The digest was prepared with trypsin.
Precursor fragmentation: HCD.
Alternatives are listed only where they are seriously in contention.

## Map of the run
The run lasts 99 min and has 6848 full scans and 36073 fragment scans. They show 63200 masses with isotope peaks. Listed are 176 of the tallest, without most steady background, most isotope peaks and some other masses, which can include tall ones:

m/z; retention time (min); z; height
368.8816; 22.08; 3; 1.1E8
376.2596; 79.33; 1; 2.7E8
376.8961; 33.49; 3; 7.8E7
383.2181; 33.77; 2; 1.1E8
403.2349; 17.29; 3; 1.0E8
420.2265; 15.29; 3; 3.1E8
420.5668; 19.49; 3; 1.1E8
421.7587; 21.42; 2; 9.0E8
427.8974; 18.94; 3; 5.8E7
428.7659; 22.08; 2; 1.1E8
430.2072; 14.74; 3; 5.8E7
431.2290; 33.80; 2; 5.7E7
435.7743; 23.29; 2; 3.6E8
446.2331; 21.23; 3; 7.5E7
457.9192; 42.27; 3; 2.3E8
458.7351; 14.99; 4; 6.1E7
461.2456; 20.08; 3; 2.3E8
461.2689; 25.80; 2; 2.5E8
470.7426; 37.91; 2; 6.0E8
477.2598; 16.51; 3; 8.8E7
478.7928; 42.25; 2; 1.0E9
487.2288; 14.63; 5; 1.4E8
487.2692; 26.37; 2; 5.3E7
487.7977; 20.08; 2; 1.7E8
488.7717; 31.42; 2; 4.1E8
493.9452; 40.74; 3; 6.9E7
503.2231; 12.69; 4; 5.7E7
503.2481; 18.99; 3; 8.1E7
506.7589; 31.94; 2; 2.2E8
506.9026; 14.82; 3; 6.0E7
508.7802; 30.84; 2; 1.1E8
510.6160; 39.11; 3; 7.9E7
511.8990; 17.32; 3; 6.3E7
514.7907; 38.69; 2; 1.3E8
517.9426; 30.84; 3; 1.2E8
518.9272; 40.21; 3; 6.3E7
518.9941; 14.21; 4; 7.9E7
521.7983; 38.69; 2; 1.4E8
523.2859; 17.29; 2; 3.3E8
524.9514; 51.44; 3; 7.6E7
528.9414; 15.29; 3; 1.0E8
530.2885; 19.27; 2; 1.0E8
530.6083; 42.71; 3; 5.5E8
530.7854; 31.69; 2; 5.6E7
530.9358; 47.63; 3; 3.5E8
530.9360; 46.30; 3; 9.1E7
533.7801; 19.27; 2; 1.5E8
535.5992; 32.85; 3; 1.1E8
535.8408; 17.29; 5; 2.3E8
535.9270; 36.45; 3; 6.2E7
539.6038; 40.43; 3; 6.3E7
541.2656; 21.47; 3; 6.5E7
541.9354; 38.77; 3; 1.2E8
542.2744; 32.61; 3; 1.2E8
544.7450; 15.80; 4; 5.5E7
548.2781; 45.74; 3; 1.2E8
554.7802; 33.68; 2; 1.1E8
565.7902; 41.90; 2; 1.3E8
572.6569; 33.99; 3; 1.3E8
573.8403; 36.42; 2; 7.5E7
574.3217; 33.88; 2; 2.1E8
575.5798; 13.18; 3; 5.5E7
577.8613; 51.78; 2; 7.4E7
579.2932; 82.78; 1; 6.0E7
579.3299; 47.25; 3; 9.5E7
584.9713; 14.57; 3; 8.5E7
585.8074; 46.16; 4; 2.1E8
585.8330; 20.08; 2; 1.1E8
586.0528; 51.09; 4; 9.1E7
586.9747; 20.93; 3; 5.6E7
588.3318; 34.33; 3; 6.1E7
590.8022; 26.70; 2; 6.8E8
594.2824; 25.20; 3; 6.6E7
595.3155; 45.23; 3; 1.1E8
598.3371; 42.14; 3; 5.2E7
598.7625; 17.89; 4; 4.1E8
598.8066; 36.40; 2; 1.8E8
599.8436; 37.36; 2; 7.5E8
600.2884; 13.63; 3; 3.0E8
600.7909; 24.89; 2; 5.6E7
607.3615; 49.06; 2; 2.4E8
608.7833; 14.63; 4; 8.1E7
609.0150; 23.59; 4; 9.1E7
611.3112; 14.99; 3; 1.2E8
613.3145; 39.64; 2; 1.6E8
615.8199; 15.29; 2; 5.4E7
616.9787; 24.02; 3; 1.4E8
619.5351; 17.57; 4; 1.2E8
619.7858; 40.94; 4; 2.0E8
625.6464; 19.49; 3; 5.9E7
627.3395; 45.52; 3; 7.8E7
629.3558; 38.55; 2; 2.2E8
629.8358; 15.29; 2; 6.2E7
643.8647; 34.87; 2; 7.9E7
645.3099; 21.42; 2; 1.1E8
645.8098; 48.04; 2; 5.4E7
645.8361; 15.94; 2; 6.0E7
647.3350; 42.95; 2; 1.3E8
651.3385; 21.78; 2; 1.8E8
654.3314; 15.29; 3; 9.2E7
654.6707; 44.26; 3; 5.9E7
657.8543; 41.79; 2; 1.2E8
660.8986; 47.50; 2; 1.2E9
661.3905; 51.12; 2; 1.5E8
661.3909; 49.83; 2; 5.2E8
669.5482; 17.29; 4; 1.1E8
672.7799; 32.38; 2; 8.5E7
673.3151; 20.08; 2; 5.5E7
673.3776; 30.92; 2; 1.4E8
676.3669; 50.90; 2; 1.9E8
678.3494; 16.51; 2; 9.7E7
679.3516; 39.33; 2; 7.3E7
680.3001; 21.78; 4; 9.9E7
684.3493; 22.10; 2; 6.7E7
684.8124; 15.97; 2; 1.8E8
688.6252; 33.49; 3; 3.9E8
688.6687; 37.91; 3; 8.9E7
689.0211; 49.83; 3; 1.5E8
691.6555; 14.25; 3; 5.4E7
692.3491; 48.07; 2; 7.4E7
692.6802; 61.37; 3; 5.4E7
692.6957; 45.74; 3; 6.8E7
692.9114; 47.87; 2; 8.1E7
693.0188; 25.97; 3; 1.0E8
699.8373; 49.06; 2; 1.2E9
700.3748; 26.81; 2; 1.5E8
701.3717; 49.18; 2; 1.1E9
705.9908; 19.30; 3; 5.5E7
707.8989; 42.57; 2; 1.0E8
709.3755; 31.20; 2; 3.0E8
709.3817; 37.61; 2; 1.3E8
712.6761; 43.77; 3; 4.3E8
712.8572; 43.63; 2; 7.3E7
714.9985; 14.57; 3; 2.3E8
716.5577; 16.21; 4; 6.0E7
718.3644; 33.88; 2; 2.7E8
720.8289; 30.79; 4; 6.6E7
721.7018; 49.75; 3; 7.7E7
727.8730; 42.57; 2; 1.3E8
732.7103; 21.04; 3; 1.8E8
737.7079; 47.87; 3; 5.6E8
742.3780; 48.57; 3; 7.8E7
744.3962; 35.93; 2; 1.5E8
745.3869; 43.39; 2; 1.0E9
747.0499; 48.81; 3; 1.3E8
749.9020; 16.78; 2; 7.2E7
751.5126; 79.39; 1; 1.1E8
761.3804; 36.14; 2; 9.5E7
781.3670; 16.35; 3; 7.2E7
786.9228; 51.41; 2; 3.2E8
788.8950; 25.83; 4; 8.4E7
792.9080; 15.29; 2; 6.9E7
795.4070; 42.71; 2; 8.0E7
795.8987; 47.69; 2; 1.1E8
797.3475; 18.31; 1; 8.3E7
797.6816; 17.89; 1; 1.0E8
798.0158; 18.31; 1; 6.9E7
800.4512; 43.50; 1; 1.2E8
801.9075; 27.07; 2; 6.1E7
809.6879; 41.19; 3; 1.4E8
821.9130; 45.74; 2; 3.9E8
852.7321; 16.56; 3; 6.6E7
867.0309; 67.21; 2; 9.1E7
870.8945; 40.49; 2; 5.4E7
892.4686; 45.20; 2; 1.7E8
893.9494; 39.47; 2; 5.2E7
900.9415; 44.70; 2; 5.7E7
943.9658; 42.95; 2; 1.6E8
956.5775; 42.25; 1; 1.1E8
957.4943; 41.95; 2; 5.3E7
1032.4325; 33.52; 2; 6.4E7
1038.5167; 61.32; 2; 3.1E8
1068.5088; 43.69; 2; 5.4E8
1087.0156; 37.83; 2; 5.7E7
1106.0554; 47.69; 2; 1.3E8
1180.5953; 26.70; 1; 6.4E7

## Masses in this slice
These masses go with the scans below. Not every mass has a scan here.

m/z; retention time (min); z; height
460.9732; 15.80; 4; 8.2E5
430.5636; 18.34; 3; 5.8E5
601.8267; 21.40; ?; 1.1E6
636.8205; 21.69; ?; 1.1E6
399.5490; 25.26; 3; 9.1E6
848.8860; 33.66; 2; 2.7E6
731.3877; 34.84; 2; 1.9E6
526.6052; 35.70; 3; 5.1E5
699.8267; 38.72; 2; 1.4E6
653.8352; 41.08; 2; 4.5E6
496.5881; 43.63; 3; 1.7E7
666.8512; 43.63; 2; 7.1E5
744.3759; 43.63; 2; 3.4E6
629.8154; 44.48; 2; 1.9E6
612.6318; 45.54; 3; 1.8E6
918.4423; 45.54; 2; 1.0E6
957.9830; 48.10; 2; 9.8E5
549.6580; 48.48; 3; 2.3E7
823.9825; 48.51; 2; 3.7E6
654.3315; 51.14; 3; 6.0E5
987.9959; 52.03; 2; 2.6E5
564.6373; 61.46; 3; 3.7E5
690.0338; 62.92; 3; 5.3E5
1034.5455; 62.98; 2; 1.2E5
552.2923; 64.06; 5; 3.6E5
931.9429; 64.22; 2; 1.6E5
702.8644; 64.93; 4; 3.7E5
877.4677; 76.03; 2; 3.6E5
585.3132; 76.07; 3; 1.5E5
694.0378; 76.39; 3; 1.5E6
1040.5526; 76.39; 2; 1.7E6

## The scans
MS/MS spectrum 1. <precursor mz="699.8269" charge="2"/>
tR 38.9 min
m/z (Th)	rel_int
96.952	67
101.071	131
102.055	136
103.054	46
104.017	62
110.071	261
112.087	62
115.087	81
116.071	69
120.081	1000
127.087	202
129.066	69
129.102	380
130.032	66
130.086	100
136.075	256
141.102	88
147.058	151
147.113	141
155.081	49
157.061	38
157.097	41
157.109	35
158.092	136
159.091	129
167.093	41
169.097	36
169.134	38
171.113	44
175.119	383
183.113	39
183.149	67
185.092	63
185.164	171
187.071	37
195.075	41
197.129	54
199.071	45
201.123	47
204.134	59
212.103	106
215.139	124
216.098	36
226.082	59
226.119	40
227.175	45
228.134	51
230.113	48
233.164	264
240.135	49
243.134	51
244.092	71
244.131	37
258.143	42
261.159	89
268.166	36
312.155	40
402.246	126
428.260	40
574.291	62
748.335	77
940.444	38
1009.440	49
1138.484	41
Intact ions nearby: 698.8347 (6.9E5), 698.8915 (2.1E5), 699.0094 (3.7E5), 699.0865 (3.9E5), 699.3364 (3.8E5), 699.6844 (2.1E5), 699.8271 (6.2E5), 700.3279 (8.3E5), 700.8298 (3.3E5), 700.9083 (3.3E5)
Peptide: FLENFC[+71.0371]GDQVR (highly likely)
Explained peaks: y_1 175.119, y_3 402.246, y_5 574.291, y_6 748.335, y_8 1009.440, y_9 1138.484, b_2 261.159, y_1-H2O 157.109, y_1-NH3 158.092, a_2 233.164, immonium Q 101.071, immonium E 102.055, immonium R-NH3 112.087, immonium F 120.081

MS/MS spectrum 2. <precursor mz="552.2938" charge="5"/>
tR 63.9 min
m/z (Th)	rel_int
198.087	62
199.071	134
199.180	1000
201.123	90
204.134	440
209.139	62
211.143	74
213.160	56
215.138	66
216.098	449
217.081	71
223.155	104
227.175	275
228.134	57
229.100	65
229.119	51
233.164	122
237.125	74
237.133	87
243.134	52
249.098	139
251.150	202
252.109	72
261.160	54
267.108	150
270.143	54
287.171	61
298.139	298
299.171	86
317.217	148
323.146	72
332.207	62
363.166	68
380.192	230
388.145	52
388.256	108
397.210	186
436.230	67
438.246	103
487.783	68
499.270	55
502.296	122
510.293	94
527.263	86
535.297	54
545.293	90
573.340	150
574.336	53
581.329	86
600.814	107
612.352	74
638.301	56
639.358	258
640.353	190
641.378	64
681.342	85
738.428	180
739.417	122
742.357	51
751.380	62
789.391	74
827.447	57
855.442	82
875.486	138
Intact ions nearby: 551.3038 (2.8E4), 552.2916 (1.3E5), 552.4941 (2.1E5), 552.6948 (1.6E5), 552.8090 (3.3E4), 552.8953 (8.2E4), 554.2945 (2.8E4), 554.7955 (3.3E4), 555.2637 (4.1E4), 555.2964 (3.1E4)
Peptide: LLSQFLEHLVSEGSQDVHVHNALGK (almost certain)
Explained peaks: y_2 204.134, y_3 317.217, y_4 388.256, y_5 502.296, y_6 639.358, y_7 738.428, y_8 875.486, y_8++ 438.246, y_9++ 487.783, y_10++ 545.293, y_13++ 681.342, y_15++ 789.391, b_2 227.175, y_11-NH3++ 600.814, a_2 199.180, NAL internal 299.171, HNA internal 323.146, SQF internal 363.166, LEH internal 380.192, GSQD internal 388.145, HNAL internal 436.230, FLEH internal 527.263

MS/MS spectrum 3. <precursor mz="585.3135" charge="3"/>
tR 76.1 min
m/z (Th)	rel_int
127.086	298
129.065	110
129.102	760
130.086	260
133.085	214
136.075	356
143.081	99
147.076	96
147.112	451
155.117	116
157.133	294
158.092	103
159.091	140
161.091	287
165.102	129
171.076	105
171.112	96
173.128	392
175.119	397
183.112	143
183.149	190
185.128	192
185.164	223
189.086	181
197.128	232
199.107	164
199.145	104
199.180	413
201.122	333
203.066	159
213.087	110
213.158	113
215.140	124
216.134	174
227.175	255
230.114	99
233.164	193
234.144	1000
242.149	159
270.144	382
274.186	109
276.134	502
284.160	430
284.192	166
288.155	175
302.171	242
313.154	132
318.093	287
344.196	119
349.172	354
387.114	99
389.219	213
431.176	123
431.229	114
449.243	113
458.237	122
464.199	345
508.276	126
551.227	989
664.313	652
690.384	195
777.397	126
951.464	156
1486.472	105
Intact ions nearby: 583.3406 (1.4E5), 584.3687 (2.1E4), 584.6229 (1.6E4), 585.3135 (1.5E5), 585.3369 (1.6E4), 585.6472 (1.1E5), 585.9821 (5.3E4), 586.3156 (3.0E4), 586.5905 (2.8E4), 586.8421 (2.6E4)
Peptide: TSLFQLLSSIISDDSK (almost certain)
Explained peaks: y_1 147.112, y_2 234.144, y_3 349.172, y_4 464.199, y_5 551.227, y_6 664.313, y_7 777.397, y_9 951.464, b_2 189.086, b_3 302.171, b_4 449.243, b_6 690.384, y_1-H2O 129.102, y_1-NH3 130.086, y_2-H2O 216.134, b_2-H2O 171.076, b_3-H2O 284.160, b_4-H2O 431.229, a_2 161.091, LSS-H2O internal 270.144, LSS internal 288.155, SDD internal 318.093, LFQ internal 389.219, ISDD internal 431.176

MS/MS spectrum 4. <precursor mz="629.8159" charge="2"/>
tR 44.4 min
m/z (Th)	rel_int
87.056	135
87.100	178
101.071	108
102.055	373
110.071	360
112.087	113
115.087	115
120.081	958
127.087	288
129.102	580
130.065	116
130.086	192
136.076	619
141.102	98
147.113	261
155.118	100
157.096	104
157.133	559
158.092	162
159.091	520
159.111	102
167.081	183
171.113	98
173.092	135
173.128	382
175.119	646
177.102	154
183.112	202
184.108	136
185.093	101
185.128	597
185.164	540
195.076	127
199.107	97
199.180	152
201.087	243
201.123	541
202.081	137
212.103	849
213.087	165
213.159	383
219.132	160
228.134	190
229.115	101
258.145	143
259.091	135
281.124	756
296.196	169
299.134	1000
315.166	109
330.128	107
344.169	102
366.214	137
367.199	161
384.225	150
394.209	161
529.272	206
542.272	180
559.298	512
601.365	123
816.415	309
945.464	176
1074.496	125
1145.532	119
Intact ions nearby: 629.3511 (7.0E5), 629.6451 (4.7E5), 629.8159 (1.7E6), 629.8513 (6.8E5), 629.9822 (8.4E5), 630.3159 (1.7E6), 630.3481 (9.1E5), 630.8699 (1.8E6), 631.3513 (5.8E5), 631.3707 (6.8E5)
Peptide: IAEEWAPTWR (almost certain)
Explained peaks: y_1 175.119, y_4 559.298, y_6 816.415, y_7 945.464, y_8 1074.496, y_9 1145.532, b_2 185.128, y_1-NH3 158.092, y_2-NH3 344.169, y_4-NH3 542.272, a_2 157.133, AEE internal 330.128, immonium E 102.055, immonium R-NH3 112.087, immonium W 159.091

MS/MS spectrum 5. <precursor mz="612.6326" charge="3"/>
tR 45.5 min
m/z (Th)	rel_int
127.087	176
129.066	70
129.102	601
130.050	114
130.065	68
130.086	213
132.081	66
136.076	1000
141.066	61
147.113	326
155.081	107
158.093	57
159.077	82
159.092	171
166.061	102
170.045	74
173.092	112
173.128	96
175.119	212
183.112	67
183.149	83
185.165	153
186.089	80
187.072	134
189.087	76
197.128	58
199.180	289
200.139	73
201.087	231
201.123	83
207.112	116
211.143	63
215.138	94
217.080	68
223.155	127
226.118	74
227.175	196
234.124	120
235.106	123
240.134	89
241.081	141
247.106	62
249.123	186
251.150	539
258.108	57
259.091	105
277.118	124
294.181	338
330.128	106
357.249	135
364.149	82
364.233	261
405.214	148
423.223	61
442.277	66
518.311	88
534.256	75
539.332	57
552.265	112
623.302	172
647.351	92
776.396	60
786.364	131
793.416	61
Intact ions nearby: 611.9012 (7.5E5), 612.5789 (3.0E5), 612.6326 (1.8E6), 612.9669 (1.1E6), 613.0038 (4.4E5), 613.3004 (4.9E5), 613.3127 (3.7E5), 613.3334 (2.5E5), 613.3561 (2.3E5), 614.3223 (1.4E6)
Peptide: LHLK[+43.0058]EEAGEYAEEFK (highly likely)
Explained peaks: y_1 147.113, y_2 294.181, y_3 423.223, y_4 552.265, y_5 623.302, y_6 786.364, b_2 251.150, b_3 364.233, b_6 793.416, y_1-H2O 129.102, y_1-NH3 130.086, y_3-H2O 405.214, y_4-H2O 534.256, b_4-NH3 518.311, b_5-NH3 647.351, b_6-NH3 776.396, a_2 223.155, AG internal 129.066, GE-CO internal 159.077, EA-CO internal 173.092, GE internal 187.072, EA internal 201.087, YA-CO internal 207.112, YA internal 235.106, EE-H2O internal 241.081, EF-CO internal 249.123, EAG internal 258.108, EE internal 259.091, EF internal 277.118, EEA internal 330.128, EYA internal 364.149, immonium Y 136.076

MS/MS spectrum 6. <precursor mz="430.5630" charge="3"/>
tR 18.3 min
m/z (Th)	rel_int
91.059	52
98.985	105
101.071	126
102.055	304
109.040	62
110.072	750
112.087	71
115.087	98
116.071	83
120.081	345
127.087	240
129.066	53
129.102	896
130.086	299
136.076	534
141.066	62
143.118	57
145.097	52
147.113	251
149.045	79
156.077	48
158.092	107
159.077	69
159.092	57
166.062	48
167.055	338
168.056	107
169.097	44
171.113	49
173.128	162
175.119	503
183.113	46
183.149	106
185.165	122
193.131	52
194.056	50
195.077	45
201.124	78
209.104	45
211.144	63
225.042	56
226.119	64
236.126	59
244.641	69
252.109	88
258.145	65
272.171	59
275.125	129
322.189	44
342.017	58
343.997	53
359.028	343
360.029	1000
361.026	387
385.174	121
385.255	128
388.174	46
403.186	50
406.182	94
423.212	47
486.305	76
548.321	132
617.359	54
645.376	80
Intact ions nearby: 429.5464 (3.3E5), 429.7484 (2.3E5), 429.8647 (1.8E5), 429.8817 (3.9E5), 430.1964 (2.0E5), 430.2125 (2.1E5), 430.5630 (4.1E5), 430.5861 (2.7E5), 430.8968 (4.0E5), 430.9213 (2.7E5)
Peptide: HHQLEPPIYR (almost certain)
Explained peaks: y_1 175.119, y_4 548.321, y_5 645.376, b_2 275.125, b_3 403.186, y_1-NH3 158.092, b_3-H2O 385.174, immonium Q 101.071, immonium E 102.055, immonium H 110.072, immonium R-NH3 112.087, immonium Y 136.076

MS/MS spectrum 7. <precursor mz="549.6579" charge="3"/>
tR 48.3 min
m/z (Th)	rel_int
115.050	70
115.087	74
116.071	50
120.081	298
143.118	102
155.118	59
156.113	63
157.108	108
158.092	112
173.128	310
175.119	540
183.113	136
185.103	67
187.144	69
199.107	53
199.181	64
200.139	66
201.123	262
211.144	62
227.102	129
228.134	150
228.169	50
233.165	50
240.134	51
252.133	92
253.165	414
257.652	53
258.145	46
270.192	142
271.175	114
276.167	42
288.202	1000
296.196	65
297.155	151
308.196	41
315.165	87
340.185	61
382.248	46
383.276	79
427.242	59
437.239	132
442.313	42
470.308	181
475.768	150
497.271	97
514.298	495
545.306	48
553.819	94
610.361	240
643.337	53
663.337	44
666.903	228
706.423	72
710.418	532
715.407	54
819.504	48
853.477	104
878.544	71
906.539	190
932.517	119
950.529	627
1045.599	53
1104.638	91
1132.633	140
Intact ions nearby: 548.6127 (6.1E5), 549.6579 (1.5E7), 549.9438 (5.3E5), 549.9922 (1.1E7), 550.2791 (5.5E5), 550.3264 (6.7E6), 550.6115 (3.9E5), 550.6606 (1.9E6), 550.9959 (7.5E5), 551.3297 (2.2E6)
Peptide: GGLSLIRPPLEPEIR (almost certain)
Explained peaks: y_1 175.119, y_2 288.202, y_4 514.298, y_4++ 257.652, y_5 643.337, y_7 853.477, y_7++ 427.242, y_8 950.529, y_8++ 475.768, y_9++ 553.819, y_10++ 610.361, y_11++ 666.903, y_12++ 710.418, b_2 115.050, b_3 228.134, b_4 315.165, y_1-H2O 157.108, y_1-NH3 158.092, y_2-H2O 270.192, y_2-NH3 271.175, y_4-NH3 497.271, y_8-H2O 932.517, y_9-NH3++ 545.306, b_4-H2O 297.155, a_3 200.139, LS-CO internal 173.128, LS-H2O internal 183.113, EP-CO internal 199.107, LS internal 201.123, PL internal 211.144, EP internal 227.102, GLS-H2O internal 240.134, GLS internal 258.145, PPL internal 308.196, PLE internal 340.185, LIR internal 383.276, PPLE internal 437.239, SLIR internal 470.308, PPLEPE internal 663.337

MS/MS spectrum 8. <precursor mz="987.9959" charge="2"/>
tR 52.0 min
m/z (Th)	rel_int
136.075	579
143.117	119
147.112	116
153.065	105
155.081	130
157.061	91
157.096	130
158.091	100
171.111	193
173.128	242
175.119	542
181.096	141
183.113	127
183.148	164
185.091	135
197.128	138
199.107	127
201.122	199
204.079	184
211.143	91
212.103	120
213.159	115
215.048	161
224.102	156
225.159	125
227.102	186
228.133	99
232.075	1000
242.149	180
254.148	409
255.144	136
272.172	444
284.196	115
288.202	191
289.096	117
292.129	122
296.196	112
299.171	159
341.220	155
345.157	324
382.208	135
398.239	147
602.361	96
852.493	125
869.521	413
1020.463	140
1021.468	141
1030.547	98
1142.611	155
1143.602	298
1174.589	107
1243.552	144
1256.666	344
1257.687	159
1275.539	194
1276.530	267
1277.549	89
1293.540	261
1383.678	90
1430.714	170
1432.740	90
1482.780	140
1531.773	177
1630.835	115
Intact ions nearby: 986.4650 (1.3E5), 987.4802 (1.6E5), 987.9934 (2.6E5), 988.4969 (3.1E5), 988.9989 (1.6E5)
Peptide: AC[+57.0215]IVTC[+71.0371]GGLC[+57.0215]PGLNTVIR (highly likely)
Explained peaks: y_1 175.119, y_2 288.202, y_5 602.361, y_8 869.521, y_12 1256.666, y_13 1430.714, y_14 1531.773, y_15 1630.835, b_2 232.075, b_3 345.157, y_1-NH3 158.091, y_8-NH3 852.493, a_2 204.079, GGL internal 228.133, C[+71.0371]GG internal 289.096, PGLN internal 382.208

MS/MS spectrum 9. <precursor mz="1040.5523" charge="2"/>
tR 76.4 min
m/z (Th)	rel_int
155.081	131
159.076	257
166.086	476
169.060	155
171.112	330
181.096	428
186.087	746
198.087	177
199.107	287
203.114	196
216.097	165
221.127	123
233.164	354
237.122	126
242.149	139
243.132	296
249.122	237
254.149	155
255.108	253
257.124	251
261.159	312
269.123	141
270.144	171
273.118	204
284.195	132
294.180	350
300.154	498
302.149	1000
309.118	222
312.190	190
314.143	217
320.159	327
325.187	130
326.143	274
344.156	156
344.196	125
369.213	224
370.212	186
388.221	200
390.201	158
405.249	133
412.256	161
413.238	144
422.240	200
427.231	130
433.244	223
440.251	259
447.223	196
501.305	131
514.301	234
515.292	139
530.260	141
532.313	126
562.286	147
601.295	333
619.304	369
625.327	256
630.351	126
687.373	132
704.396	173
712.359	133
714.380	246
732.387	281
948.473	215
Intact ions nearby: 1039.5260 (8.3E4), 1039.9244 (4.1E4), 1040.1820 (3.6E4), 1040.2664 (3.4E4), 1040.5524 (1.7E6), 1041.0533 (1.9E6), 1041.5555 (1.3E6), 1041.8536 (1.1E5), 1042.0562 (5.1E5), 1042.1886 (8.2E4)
Peptide: ATFLEGIISSLPTLGAGQSAF (highly likely)
Explained peaks: y_1 166.086, y_2 237.122, y_10 948.473, b_3 320.159, b_4 433.244, b_5 562.286, b_6 619.304, b_7 732.387, b_2-H2O 155.081, b_3-H2O 302.149, b_6-H2O 601.295, b_7-H2O 714.380, a_4 405.249, a_7 704.396, GAG internal 186.087, LGA internal 242.149, GQS-H2O internal 255.108, AGQ internal 257.124, GQS internal 273.118, GII internal 284.195, LPT-H2O internal 294.180, LEG internal 300.154, LPT internal 312.190, GAGQ internal 314.143, AGQS internal 344.156, PTLG internal 369.213, FLE internal 390.201, LEGI internal 413.238, PTLGA internal 440.251, FLEG internal 447.223

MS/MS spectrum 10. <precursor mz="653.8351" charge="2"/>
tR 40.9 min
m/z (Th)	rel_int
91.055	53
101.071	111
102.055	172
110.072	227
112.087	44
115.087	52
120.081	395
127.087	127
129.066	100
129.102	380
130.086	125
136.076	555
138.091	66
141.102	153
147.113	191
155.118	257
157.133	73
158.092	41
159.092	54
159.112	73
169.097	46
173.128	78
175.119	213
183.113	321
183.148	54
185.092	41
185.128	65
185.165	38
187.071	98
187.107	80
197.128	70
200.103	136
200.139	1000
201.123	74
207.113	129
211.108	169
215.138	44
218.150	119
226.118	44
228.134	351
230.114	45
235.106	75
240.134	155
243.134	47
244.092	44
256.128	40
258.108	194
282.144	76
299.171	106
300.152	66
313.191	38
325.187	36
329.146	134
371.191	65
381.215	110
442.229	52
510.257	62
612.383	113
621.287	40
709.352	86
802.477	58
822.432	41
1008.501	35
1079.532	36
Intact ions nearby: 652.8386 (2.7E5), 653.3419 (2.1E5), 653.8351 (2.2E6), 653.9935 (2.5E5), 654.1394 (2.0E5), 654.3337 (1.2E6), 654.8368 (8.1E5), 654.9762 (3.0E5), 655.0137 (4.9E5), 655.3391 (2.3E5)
Peptide: NLAGEIAQEYAK (almost certain)
Explained peaks: y_1 147.113, y_2 218.150, y_3 381.215, y_4 510.257, y_6 709.352, y_7 822.432, y_9 1008.501, y_10 1079.532, b_2 228.134, b_3 299.171, y_1-H2O 129.102, y_1-NH3 130.086, y_2-NH3 201.123, y_5-NH3 621.287, b_2-NH3 211.108, b_3-NH3 282.144, a_2 200.139, AGE internal 258.108, GEI internal 300.152, AQE internal 329.146, LAGE internal 371.191, EIAQ internal 442.229, immonium Q 101.071, immonium E 102.055, immonium Y 136.076

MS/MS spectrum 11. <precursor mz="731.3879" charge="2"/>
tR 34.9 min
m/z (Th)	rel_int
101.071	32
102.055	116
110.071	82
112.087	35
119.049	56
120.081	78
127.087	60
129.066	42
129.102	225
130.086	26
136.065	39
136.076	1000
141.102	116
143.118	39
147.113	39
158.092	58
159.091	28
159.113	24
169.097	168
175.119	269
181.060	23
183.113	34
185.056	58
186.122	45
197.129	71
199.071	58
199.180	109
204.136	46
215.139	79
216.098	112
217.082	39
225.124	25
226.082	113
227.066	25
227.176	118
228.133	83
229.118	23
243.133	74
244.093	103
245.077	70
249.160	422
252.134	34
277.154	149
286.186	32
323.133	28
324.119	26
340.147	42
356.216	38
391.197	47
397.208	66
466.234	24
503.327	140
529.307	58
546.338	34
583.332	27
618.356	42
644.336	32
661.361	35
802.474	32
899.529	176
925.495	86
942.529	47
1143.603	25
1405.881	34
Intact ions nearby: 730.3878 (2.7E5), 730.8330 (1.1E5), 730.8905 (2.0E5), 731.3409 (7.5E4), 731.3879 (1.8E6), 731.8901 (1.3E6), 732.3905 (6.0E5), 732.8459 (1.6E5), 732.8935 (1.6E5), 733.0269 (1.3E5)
Peptide: no reliable match

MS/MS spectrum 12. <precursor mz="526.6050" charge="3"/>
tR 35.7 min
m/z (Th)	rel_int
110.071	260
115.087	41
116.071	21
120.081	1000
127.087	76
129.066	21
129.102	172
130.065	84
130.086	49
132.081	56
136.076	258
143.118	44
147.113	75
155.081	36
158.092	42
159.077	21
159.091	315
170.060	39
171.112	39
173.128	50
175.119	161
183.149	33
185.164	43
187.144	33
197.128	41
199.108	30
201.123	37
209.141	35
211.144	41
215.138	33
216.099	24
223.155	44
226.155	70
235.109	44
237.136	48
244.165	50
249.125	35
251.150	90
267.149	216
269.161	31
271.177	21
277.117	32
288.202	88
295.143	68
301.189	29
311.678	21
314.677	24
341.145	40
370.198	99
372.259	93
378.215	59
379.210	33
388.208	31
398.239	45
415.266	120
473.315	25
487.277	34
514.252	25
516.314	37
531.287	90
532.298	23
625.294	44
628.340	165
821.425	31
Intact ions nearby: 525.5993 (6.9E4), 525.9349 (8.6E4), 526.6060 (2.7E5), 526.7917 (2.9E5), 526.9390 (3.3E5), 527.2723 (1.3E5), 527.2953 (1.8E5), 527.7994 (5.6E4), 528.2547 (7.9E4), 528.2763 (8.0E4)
Peptide: HLHVYNWPGGELR (almost certain)
Explained peaks: y_1 175.119, y_2 288.202, y_5 531.287, y_6 628.340, y_6++ 314.677, b_2 251.150, b_3 388.208, b_4 487.277, y_1-NH3 158.092, y_2-NH3 271.177, b_3-H2O 370.198, a_2 223.155, PGGE internal 341.145, immonium H 110.071, immonium Y 136.076, immonium W 159.091

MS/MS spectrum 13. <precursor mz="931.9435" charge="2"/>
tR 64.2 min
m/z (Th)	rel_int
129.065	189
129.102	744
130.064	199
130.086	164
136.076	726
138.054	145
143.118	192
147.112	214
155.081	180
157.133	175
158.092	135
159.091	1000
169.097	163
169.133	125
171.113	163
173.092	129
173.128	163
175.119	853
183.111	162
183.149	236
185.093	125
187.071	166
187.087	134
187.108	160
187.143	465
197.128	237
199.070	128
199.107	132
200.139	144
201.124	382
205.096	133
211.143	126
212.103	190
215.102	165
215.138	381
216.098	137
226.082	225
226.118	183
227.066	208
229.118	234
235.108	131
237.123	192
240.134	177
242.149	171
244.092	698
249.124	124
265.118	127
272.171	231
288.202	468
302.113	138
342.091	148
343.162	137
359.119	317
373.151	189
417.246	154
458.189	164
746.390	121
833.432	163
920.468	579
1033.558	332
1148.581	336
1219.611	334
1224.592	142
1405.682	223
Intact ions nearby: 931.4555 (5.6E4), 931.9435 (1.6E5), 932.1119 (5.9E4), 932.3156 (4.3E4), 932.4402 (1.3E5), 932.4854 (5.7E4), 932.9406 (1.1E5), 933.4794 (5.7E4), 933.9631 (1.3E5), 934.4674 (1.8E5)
Peptide: VDQDWADISSSLEEIR (about even) / VDQDWEGISSSLEEIR (about even)
Different peptides fit this precursor.
Explained peaks under the best match: y_1 175.119, y_2 288.202, y_3 417.246, y_6 746.390, y_7 833.432, y_8 920.468, y_9 1033.558, y_10 1148.581, y_11 1219.611, y_12 1405.682, b_2 215.102, b_3 343.162, b_4 458.189, y_1-NH3 158.092, a_2 187.108, DQD internal 359.119, DWA internal 373.151, immonium W 159.091

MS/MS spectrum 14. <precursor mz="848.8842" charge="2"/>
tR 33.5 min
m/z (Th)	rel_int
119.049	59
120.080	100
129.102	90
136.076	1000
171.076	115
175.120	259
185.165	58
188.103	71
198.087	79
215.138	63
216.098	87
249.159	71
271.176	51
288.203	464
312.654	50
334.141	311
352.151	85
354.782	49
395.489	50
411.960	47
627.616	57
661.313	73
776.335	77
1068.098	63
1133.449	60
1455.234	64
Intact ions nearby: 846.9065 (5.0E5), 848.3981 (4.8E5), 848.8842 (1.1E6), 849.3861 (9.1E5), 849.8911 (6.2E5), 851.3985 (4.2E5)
Peptide: TSYLVNQDDEEDLR (highly likely)
Explained peaks: y_1 175.120, y_2 288.203, y_5 661.313, y_6 776.335, y_9 1133.449, b_3 352.151, y_2-NH3 271.176, b_2-H2O 171.076, b_3-H2O 334.141, immonium Y 136.076

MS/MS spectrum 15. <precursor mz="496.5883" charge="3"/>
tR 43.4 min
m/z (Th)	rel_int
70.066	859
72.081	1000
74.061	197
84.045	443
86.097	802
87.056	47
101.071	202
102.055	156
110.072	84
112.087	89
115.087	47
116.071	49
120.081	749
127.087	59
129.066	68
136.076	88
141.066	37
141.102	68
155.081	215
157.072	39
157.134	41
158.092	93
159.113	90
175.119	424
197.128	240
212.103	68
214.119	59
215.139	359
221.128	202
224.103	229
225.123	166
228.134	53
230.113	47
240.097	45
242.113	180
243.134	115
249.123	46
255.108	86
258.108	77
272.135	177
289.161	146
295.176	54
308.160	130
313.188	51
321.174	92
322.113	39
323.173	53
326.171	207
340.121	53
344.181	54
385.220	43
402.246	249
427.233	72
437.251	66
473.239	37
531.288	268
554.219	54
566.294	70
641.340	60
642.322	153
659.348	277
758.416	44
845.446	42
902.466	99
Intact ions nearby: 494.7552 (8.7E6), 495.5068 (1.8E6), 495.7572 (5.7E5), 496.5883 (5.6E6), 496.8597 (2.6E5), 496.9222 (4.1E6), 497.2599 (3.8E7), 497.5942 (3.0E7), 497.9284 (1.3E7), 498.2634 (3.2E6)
Peptide: SDHVDLAALEVYR (highly likely) / QQAVMAISQELNR (less likely)
Different peptides fit this precursor.
Explained peaks under the best match: y_1 175.119, y_3 437.251, y_4 566.294, b_5 554.219, y_1-NH3 158.092, b_3-H2O 322.113, immonium V 72.081, immonium E-H2O 84.045, immonium L/I 86.097, immonium E 102.055, immonium H 110.072, immonium R-NH3 112.087, immonium Y 136.076

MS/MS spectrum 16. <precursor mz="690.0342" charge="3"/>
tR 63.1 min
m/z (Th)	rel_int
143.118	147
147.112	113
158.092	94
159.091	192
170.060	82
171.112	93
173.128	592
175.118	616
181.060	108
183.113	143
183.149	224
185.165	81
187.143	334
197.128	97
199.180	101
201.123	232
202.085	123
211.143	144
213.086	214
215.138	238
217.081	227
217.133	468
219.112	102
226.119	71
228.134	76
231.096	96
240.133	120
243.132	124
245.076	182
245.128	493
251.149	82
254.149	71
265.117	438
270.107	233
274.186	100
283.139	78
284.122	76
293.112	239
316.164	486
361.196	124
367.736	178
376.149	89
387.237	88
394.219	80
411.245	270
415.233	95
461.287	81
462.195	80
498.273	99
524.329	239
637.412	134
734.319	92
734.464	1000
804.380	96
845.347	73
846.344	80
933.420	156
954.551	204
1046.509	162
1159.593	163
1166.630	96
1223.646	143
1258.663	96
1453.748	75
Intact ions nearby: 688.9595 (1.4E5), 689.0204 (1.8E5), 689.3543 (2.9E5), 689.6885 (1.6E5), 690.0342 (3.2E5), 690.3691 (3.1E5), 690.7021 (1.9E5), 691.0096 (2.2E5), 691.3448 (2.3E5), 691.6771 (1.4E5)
Peptide: SLPFAVTEGPDGYPLIHVR (almost certain)
Explained peaks: y_1 175.118, y_2 274.186, y_3 411.245, y_4 524.329, y_5 637.412, y_6 734.464, y_6++ 367.736, y_8 954.551, y_10 1166.630, y_11 1223.646, y_13 1453.748, b_2 201.123, y_1-NH3 158.092, y_3-NH3 394.219, b_2-H2O 183.113, b_5-H2O 498.273, a_2 173.128, GPD internal 270.107, EGP internal 284.122, PFA internal 316.164, PFAV internal 415.233, PLIH internal 461.287

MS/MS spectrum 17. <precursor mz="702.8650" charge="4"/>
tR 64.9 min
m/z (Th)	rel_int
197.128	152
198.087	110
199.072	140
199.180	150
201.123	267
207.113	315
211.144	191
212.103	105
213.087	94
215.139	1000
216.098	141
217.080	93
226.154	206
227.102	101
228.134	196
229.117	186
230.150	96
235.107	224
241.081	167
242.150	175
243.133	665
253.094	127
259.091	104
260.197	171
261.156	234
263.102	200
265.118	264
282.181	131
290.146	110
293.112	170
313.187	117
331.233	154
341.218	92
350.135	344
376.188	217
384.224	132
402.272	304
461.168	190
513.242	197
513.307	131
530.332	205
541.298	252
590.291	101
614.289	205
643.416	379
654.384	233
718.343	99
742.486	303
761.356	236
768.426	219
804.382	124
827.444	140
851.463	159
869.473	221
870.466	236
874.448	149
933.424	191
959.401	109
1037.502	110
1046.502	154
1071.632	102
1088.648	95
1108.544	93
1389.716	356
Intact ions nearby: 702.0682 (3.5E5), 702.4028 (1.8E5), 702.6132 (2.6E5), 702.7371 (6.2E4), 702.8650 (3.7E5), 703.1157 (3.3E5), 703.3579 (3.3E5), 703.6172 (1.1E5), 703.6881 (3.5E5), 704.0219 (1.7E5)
Peptide: LEESFDLINAGTKPLAAYLFTHDNK as its M+1 isotope (highly likely)
Explained peaks: y_2 261.156, y_4 513.242, y_5 614.289, y_6 761.356, y_7 874.448, y_8 1037.502, y_9 1108.544, y_10++ 590.291, y_12 1389.716, b_2 243.133, a_2 215.139, PLA internal 282.181, LIN internal 341.218, SFD internal 350.135, FDL internal 376.188, GTKP internal 384.224

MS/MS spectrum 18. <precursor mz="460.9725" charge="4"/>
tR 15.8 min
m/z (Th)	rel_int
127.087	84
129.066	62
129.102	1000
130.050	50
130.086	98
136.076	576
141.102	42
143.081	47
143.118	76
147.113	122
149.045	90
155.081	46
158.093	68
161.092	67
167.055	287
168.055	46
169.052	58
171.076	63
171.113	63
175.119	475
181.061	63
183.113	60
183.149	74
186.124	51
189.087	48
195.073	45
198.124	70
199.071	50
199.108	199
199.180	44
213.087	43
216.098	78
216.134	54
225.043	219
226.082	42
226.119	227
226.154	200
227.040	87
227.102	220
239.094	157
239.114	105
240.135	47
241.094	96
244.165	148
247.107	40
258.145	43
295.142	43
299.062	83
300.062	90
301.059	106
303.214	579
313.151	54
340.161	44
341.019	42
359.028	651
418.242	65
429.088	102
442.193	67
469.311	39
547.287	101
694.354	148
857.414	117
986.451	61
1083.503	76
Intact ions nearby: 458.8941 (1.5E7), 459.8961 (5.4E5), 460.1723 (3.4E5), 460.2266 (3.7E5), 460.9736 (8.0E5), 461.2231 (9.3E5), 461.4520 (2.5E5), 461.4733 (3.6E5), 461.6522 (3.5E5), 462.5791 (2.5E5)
Peptide: TSKPQSEPEYFEDKR (almost certain)
Explained peaks: y_1 175.119, y_2 303.214, y_3 418.242, y_4 547.287, y_5 694.354, y_6 857.414, y_7 986.451, y_8 1083.503, b_2 189.087, y_1-NH3 158.093, b_2-H2O 171.076, b_4-NH3++ 199.108, a_2 161.092, PQS-H2O internal 295.142, PQS internal 313.151, PQSE internal 442.193, immonium Y 136.076

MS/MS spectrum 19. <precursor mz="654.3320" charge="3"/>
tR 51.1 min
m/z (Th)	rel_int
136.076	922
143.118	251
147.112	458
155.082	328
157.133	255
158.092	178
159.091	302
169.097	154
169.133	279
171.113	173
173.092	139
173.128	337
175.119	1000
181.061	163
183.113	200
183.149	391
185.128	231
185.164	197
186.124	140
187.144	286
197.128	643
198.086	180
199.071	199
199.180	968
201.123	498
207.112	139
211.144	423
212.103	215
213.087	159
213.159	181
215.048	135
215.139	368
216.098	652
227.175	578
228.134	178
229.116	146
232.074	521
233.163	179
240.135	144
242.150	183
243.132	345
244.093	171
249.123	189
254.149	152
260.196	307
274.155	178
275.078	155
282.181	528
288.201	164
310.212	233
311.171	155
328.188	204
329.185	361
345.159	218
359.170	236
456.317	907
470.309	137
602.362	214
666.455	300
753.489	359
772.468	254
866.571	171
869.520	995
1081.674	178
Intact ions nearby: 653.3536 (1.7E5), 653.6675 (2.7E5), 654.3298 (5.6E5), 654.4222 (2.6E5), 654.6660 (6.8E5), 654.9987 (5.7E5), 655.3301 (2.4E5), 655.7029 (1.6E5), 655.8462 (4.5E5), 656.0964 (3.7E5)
Compared with scan 8, the neutral mass is about 14.00 Da lighter. Shared peaks include that scan's b_2, b_3, y_1, y_2, y_5 and y_8.
Peptide: AC[+57.0215]IVTC[+57.0215]GGLC[+57.0215]PGLNTVIR (more likely than not) / AC[+57.0215]IVTC[+57.0215]GGLC[+57.0215]PGINTVIR (less likely)
Leucine and isoleucine cannot be told apart here.
Explained peaks under the best match: y_1 175.119, y_2 288.201, y_5 602.362, y_7 772.468, y_8 869.520, b_2 232.074, b_3 345.159, y_1-NH3 158.092, y_4-H2O 470.309

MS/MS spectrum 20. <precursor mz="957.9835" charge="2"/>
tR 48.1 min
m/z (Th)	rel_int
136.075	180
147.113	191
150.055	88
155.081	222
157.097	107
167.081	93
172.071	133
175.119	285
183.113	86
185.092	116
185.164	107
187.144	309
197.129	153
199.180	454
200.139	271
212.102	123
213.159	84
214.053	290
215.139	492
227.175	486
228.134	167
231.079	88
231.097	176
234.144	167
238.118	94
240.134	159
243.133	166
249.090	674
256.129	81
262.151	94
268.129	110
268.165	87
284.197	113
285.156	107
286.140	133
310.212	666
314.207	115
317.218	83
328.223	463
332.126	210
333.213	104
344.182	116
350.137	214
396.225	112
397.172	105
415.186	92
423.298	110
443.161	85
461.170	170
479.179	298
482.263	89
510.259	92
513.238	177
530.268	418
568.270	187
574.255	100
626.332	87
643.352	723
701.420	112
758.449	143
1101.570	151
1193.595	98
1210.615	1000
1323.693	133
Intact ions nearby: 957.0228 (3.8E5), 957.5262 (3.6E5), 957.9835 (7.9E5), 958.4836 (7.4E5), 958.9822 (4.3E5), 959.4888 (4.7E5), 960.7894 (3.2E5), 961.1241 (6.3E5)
Peptide: TM[+15.9949]TEIIPGLQGDIPGNSR (almost certain)
Explained peaks: y_1 175.119, y_2 262.151, y_5 530.268, y_6 643.352, y_12 1210.615, y_13 1323.693, b_2 249.090, b_3 350.137, b_4 479.179, y_5-NH3 513.238, y_12-NH3 1193.595, b_2-CH4SO 185.092, b_2-H2O 231.079, b_3-CH4SO 286.140, b_3-H2O 332.126, b_4-H2O 461.170, b_5-H2O 574.255, IPG internal 268.165, TEI internal 344.182, PGLQ internal 396.225, PGLQGD internal 568.270

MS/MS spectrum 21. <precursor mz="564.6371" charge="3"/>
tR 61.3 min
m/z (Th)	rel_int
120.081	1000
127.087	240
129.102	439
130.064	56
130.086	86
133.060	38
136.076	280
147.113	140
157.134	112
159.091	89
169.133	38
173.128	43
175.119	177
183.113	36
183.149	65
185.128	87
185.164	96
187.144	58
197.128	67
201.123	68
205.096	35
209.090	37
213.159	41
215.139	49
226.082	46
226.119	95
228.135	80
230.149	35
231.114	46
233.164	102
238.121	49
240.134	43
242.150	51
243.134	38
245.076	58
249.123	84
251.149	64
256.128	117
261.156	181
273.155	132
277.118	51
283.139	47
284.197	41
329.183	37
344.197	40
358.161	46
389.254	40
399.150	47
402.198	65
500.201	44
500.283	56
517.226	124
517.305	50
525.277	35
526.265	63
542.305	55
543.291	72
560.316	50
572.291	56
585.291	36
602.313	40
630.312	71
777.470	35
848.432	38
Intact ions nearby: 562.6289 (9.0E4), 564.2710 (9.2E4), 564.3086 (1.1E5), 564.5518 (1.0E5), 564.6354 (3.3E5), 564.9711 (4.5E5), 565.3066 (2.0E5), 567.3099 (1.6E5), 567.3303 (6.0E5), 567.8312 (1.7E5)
Peptide: not identified

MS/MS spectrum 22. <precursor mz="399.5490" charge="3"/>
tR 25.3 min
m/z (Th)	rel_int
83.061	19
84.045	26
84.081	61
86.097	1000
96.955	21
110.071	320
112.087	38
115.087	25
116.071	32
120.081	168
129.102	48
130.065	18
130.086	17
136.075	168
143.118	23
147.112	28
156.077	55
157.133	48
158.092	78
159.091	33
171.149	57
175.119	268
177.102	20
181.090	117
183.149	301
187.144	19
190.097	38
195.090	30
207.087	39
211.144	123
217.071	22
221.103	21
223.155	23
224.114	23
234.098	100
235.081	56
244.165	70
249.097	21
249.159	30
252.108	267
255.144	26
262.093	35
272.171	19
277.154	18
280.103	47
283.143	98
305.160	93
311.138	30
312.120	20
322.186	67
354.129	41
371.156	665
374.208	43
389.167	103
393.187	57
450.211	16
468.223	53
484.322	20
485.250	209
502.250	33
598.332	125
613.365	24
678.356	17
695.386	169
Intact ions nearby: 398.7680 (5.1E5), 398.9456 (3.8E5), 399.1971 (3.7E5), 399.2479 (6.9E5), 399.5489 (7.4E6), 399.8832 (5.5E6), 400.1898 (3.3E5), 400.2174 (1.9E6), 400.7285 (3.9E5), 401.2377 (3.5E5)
Peptide: HNHIPIYFR (about even) / HNHIPLYFR (about even)
Leucine and isoleucine cannot be told apart here.
Explained peaks under the best match: y_1 175.119, y_2 322.186, y_3 485.250, y_4 598.332, y_5 695.386, b_2 252.108, b_3 389.167, b_3++ 195.090, b_4 502.250, y_1-NH3 158.092, y_2-NH3 305.160, y_3-NH3 468.223, y_5-NH3 678.356, b_2-H2O 234.098, b_2-NH3 235.081, b_3-H2O 371.156, a_2 224.114, IP-CO internal 183.149, IP internal 211.144, IY-CO internal 249.159, IY internal 277.154, YF-CO internal 283.143, YF internal 311.138, PIY internal 374.208, immonium L/I 86.097, immonium H 110.071, immonium R-NH3 112.087, immonium F 120.081, immonium Y 136.075

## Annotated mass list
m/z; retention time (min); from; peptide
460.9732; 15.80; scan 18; TSKPQSEPEYFEDKR
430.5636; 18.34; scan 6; HHQLEPPIYR
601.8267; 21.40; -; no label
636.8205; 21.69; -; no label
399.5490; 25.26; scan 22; HNHIPIYFR (I or L uncertain)
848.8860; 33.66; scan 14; TSYLVNQDDEEDLR
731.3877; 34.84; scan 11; no label
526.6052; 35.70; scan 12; HLHVYNWPGGELR
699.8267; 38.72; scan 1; FLENFC[+71.0371]GDQVR
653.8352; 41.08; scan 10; NLAGEIAQEYAK
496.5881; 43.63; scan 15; SDHVDLAALEVYR
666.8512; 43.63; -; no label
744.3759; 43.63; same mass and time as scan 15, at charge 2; SDHVDLAALEVYR
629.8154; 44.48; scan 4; IAEEWAPTWR
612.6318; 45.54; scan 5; LHLK[+43.0058]EEAGEYAEEFK
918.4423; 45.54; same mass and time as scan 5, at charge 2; LHLK[+43.0058]EEAGEYAEEFK
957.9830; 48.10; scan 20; TM[+15.9949]TEIIPGLQGDIPGNSR
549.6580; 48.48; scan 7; GGLSLIRPPLEPEIR
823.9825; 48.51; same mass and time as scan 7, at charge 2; GGLSLIRPPLEPEIR
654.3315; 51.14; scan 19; AC[+57.0215]IVTC[+57.0215]GGLC[+57.0215]PGLNTVIR (I or L uncertain)
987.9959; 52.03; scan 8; AC[+57.0215]IVTC[+71.0371]GGLC[+57.0215]PGLNTVIR
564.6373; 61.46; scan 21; no label
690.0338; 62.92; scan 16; SLPFAVTEGPDGYPLIHVR
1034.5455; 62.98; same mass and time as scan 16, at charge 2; SLPFAVTEGPDGYPLIHVR
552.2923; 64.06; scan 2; LLSQFLEHLVSEGSQDVHVHNALGK
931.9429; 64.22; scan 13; VDQDWADISSSLEEIR (uncertain)
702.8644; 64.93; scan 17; LEESFDLINAGTKPLAAYLFTHDNK as its M+1 isotope
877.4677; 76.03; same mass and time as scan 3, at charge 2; TSLFQLLSSIISDDSK
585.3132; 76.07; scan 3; TSLFQLLSSIISDDSK
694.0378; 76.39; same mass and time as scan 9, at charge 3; ATFLEGIISSLPTLGAGQSAF
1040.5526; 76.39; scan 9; ATFLEGIISSLPTLGAGQSAF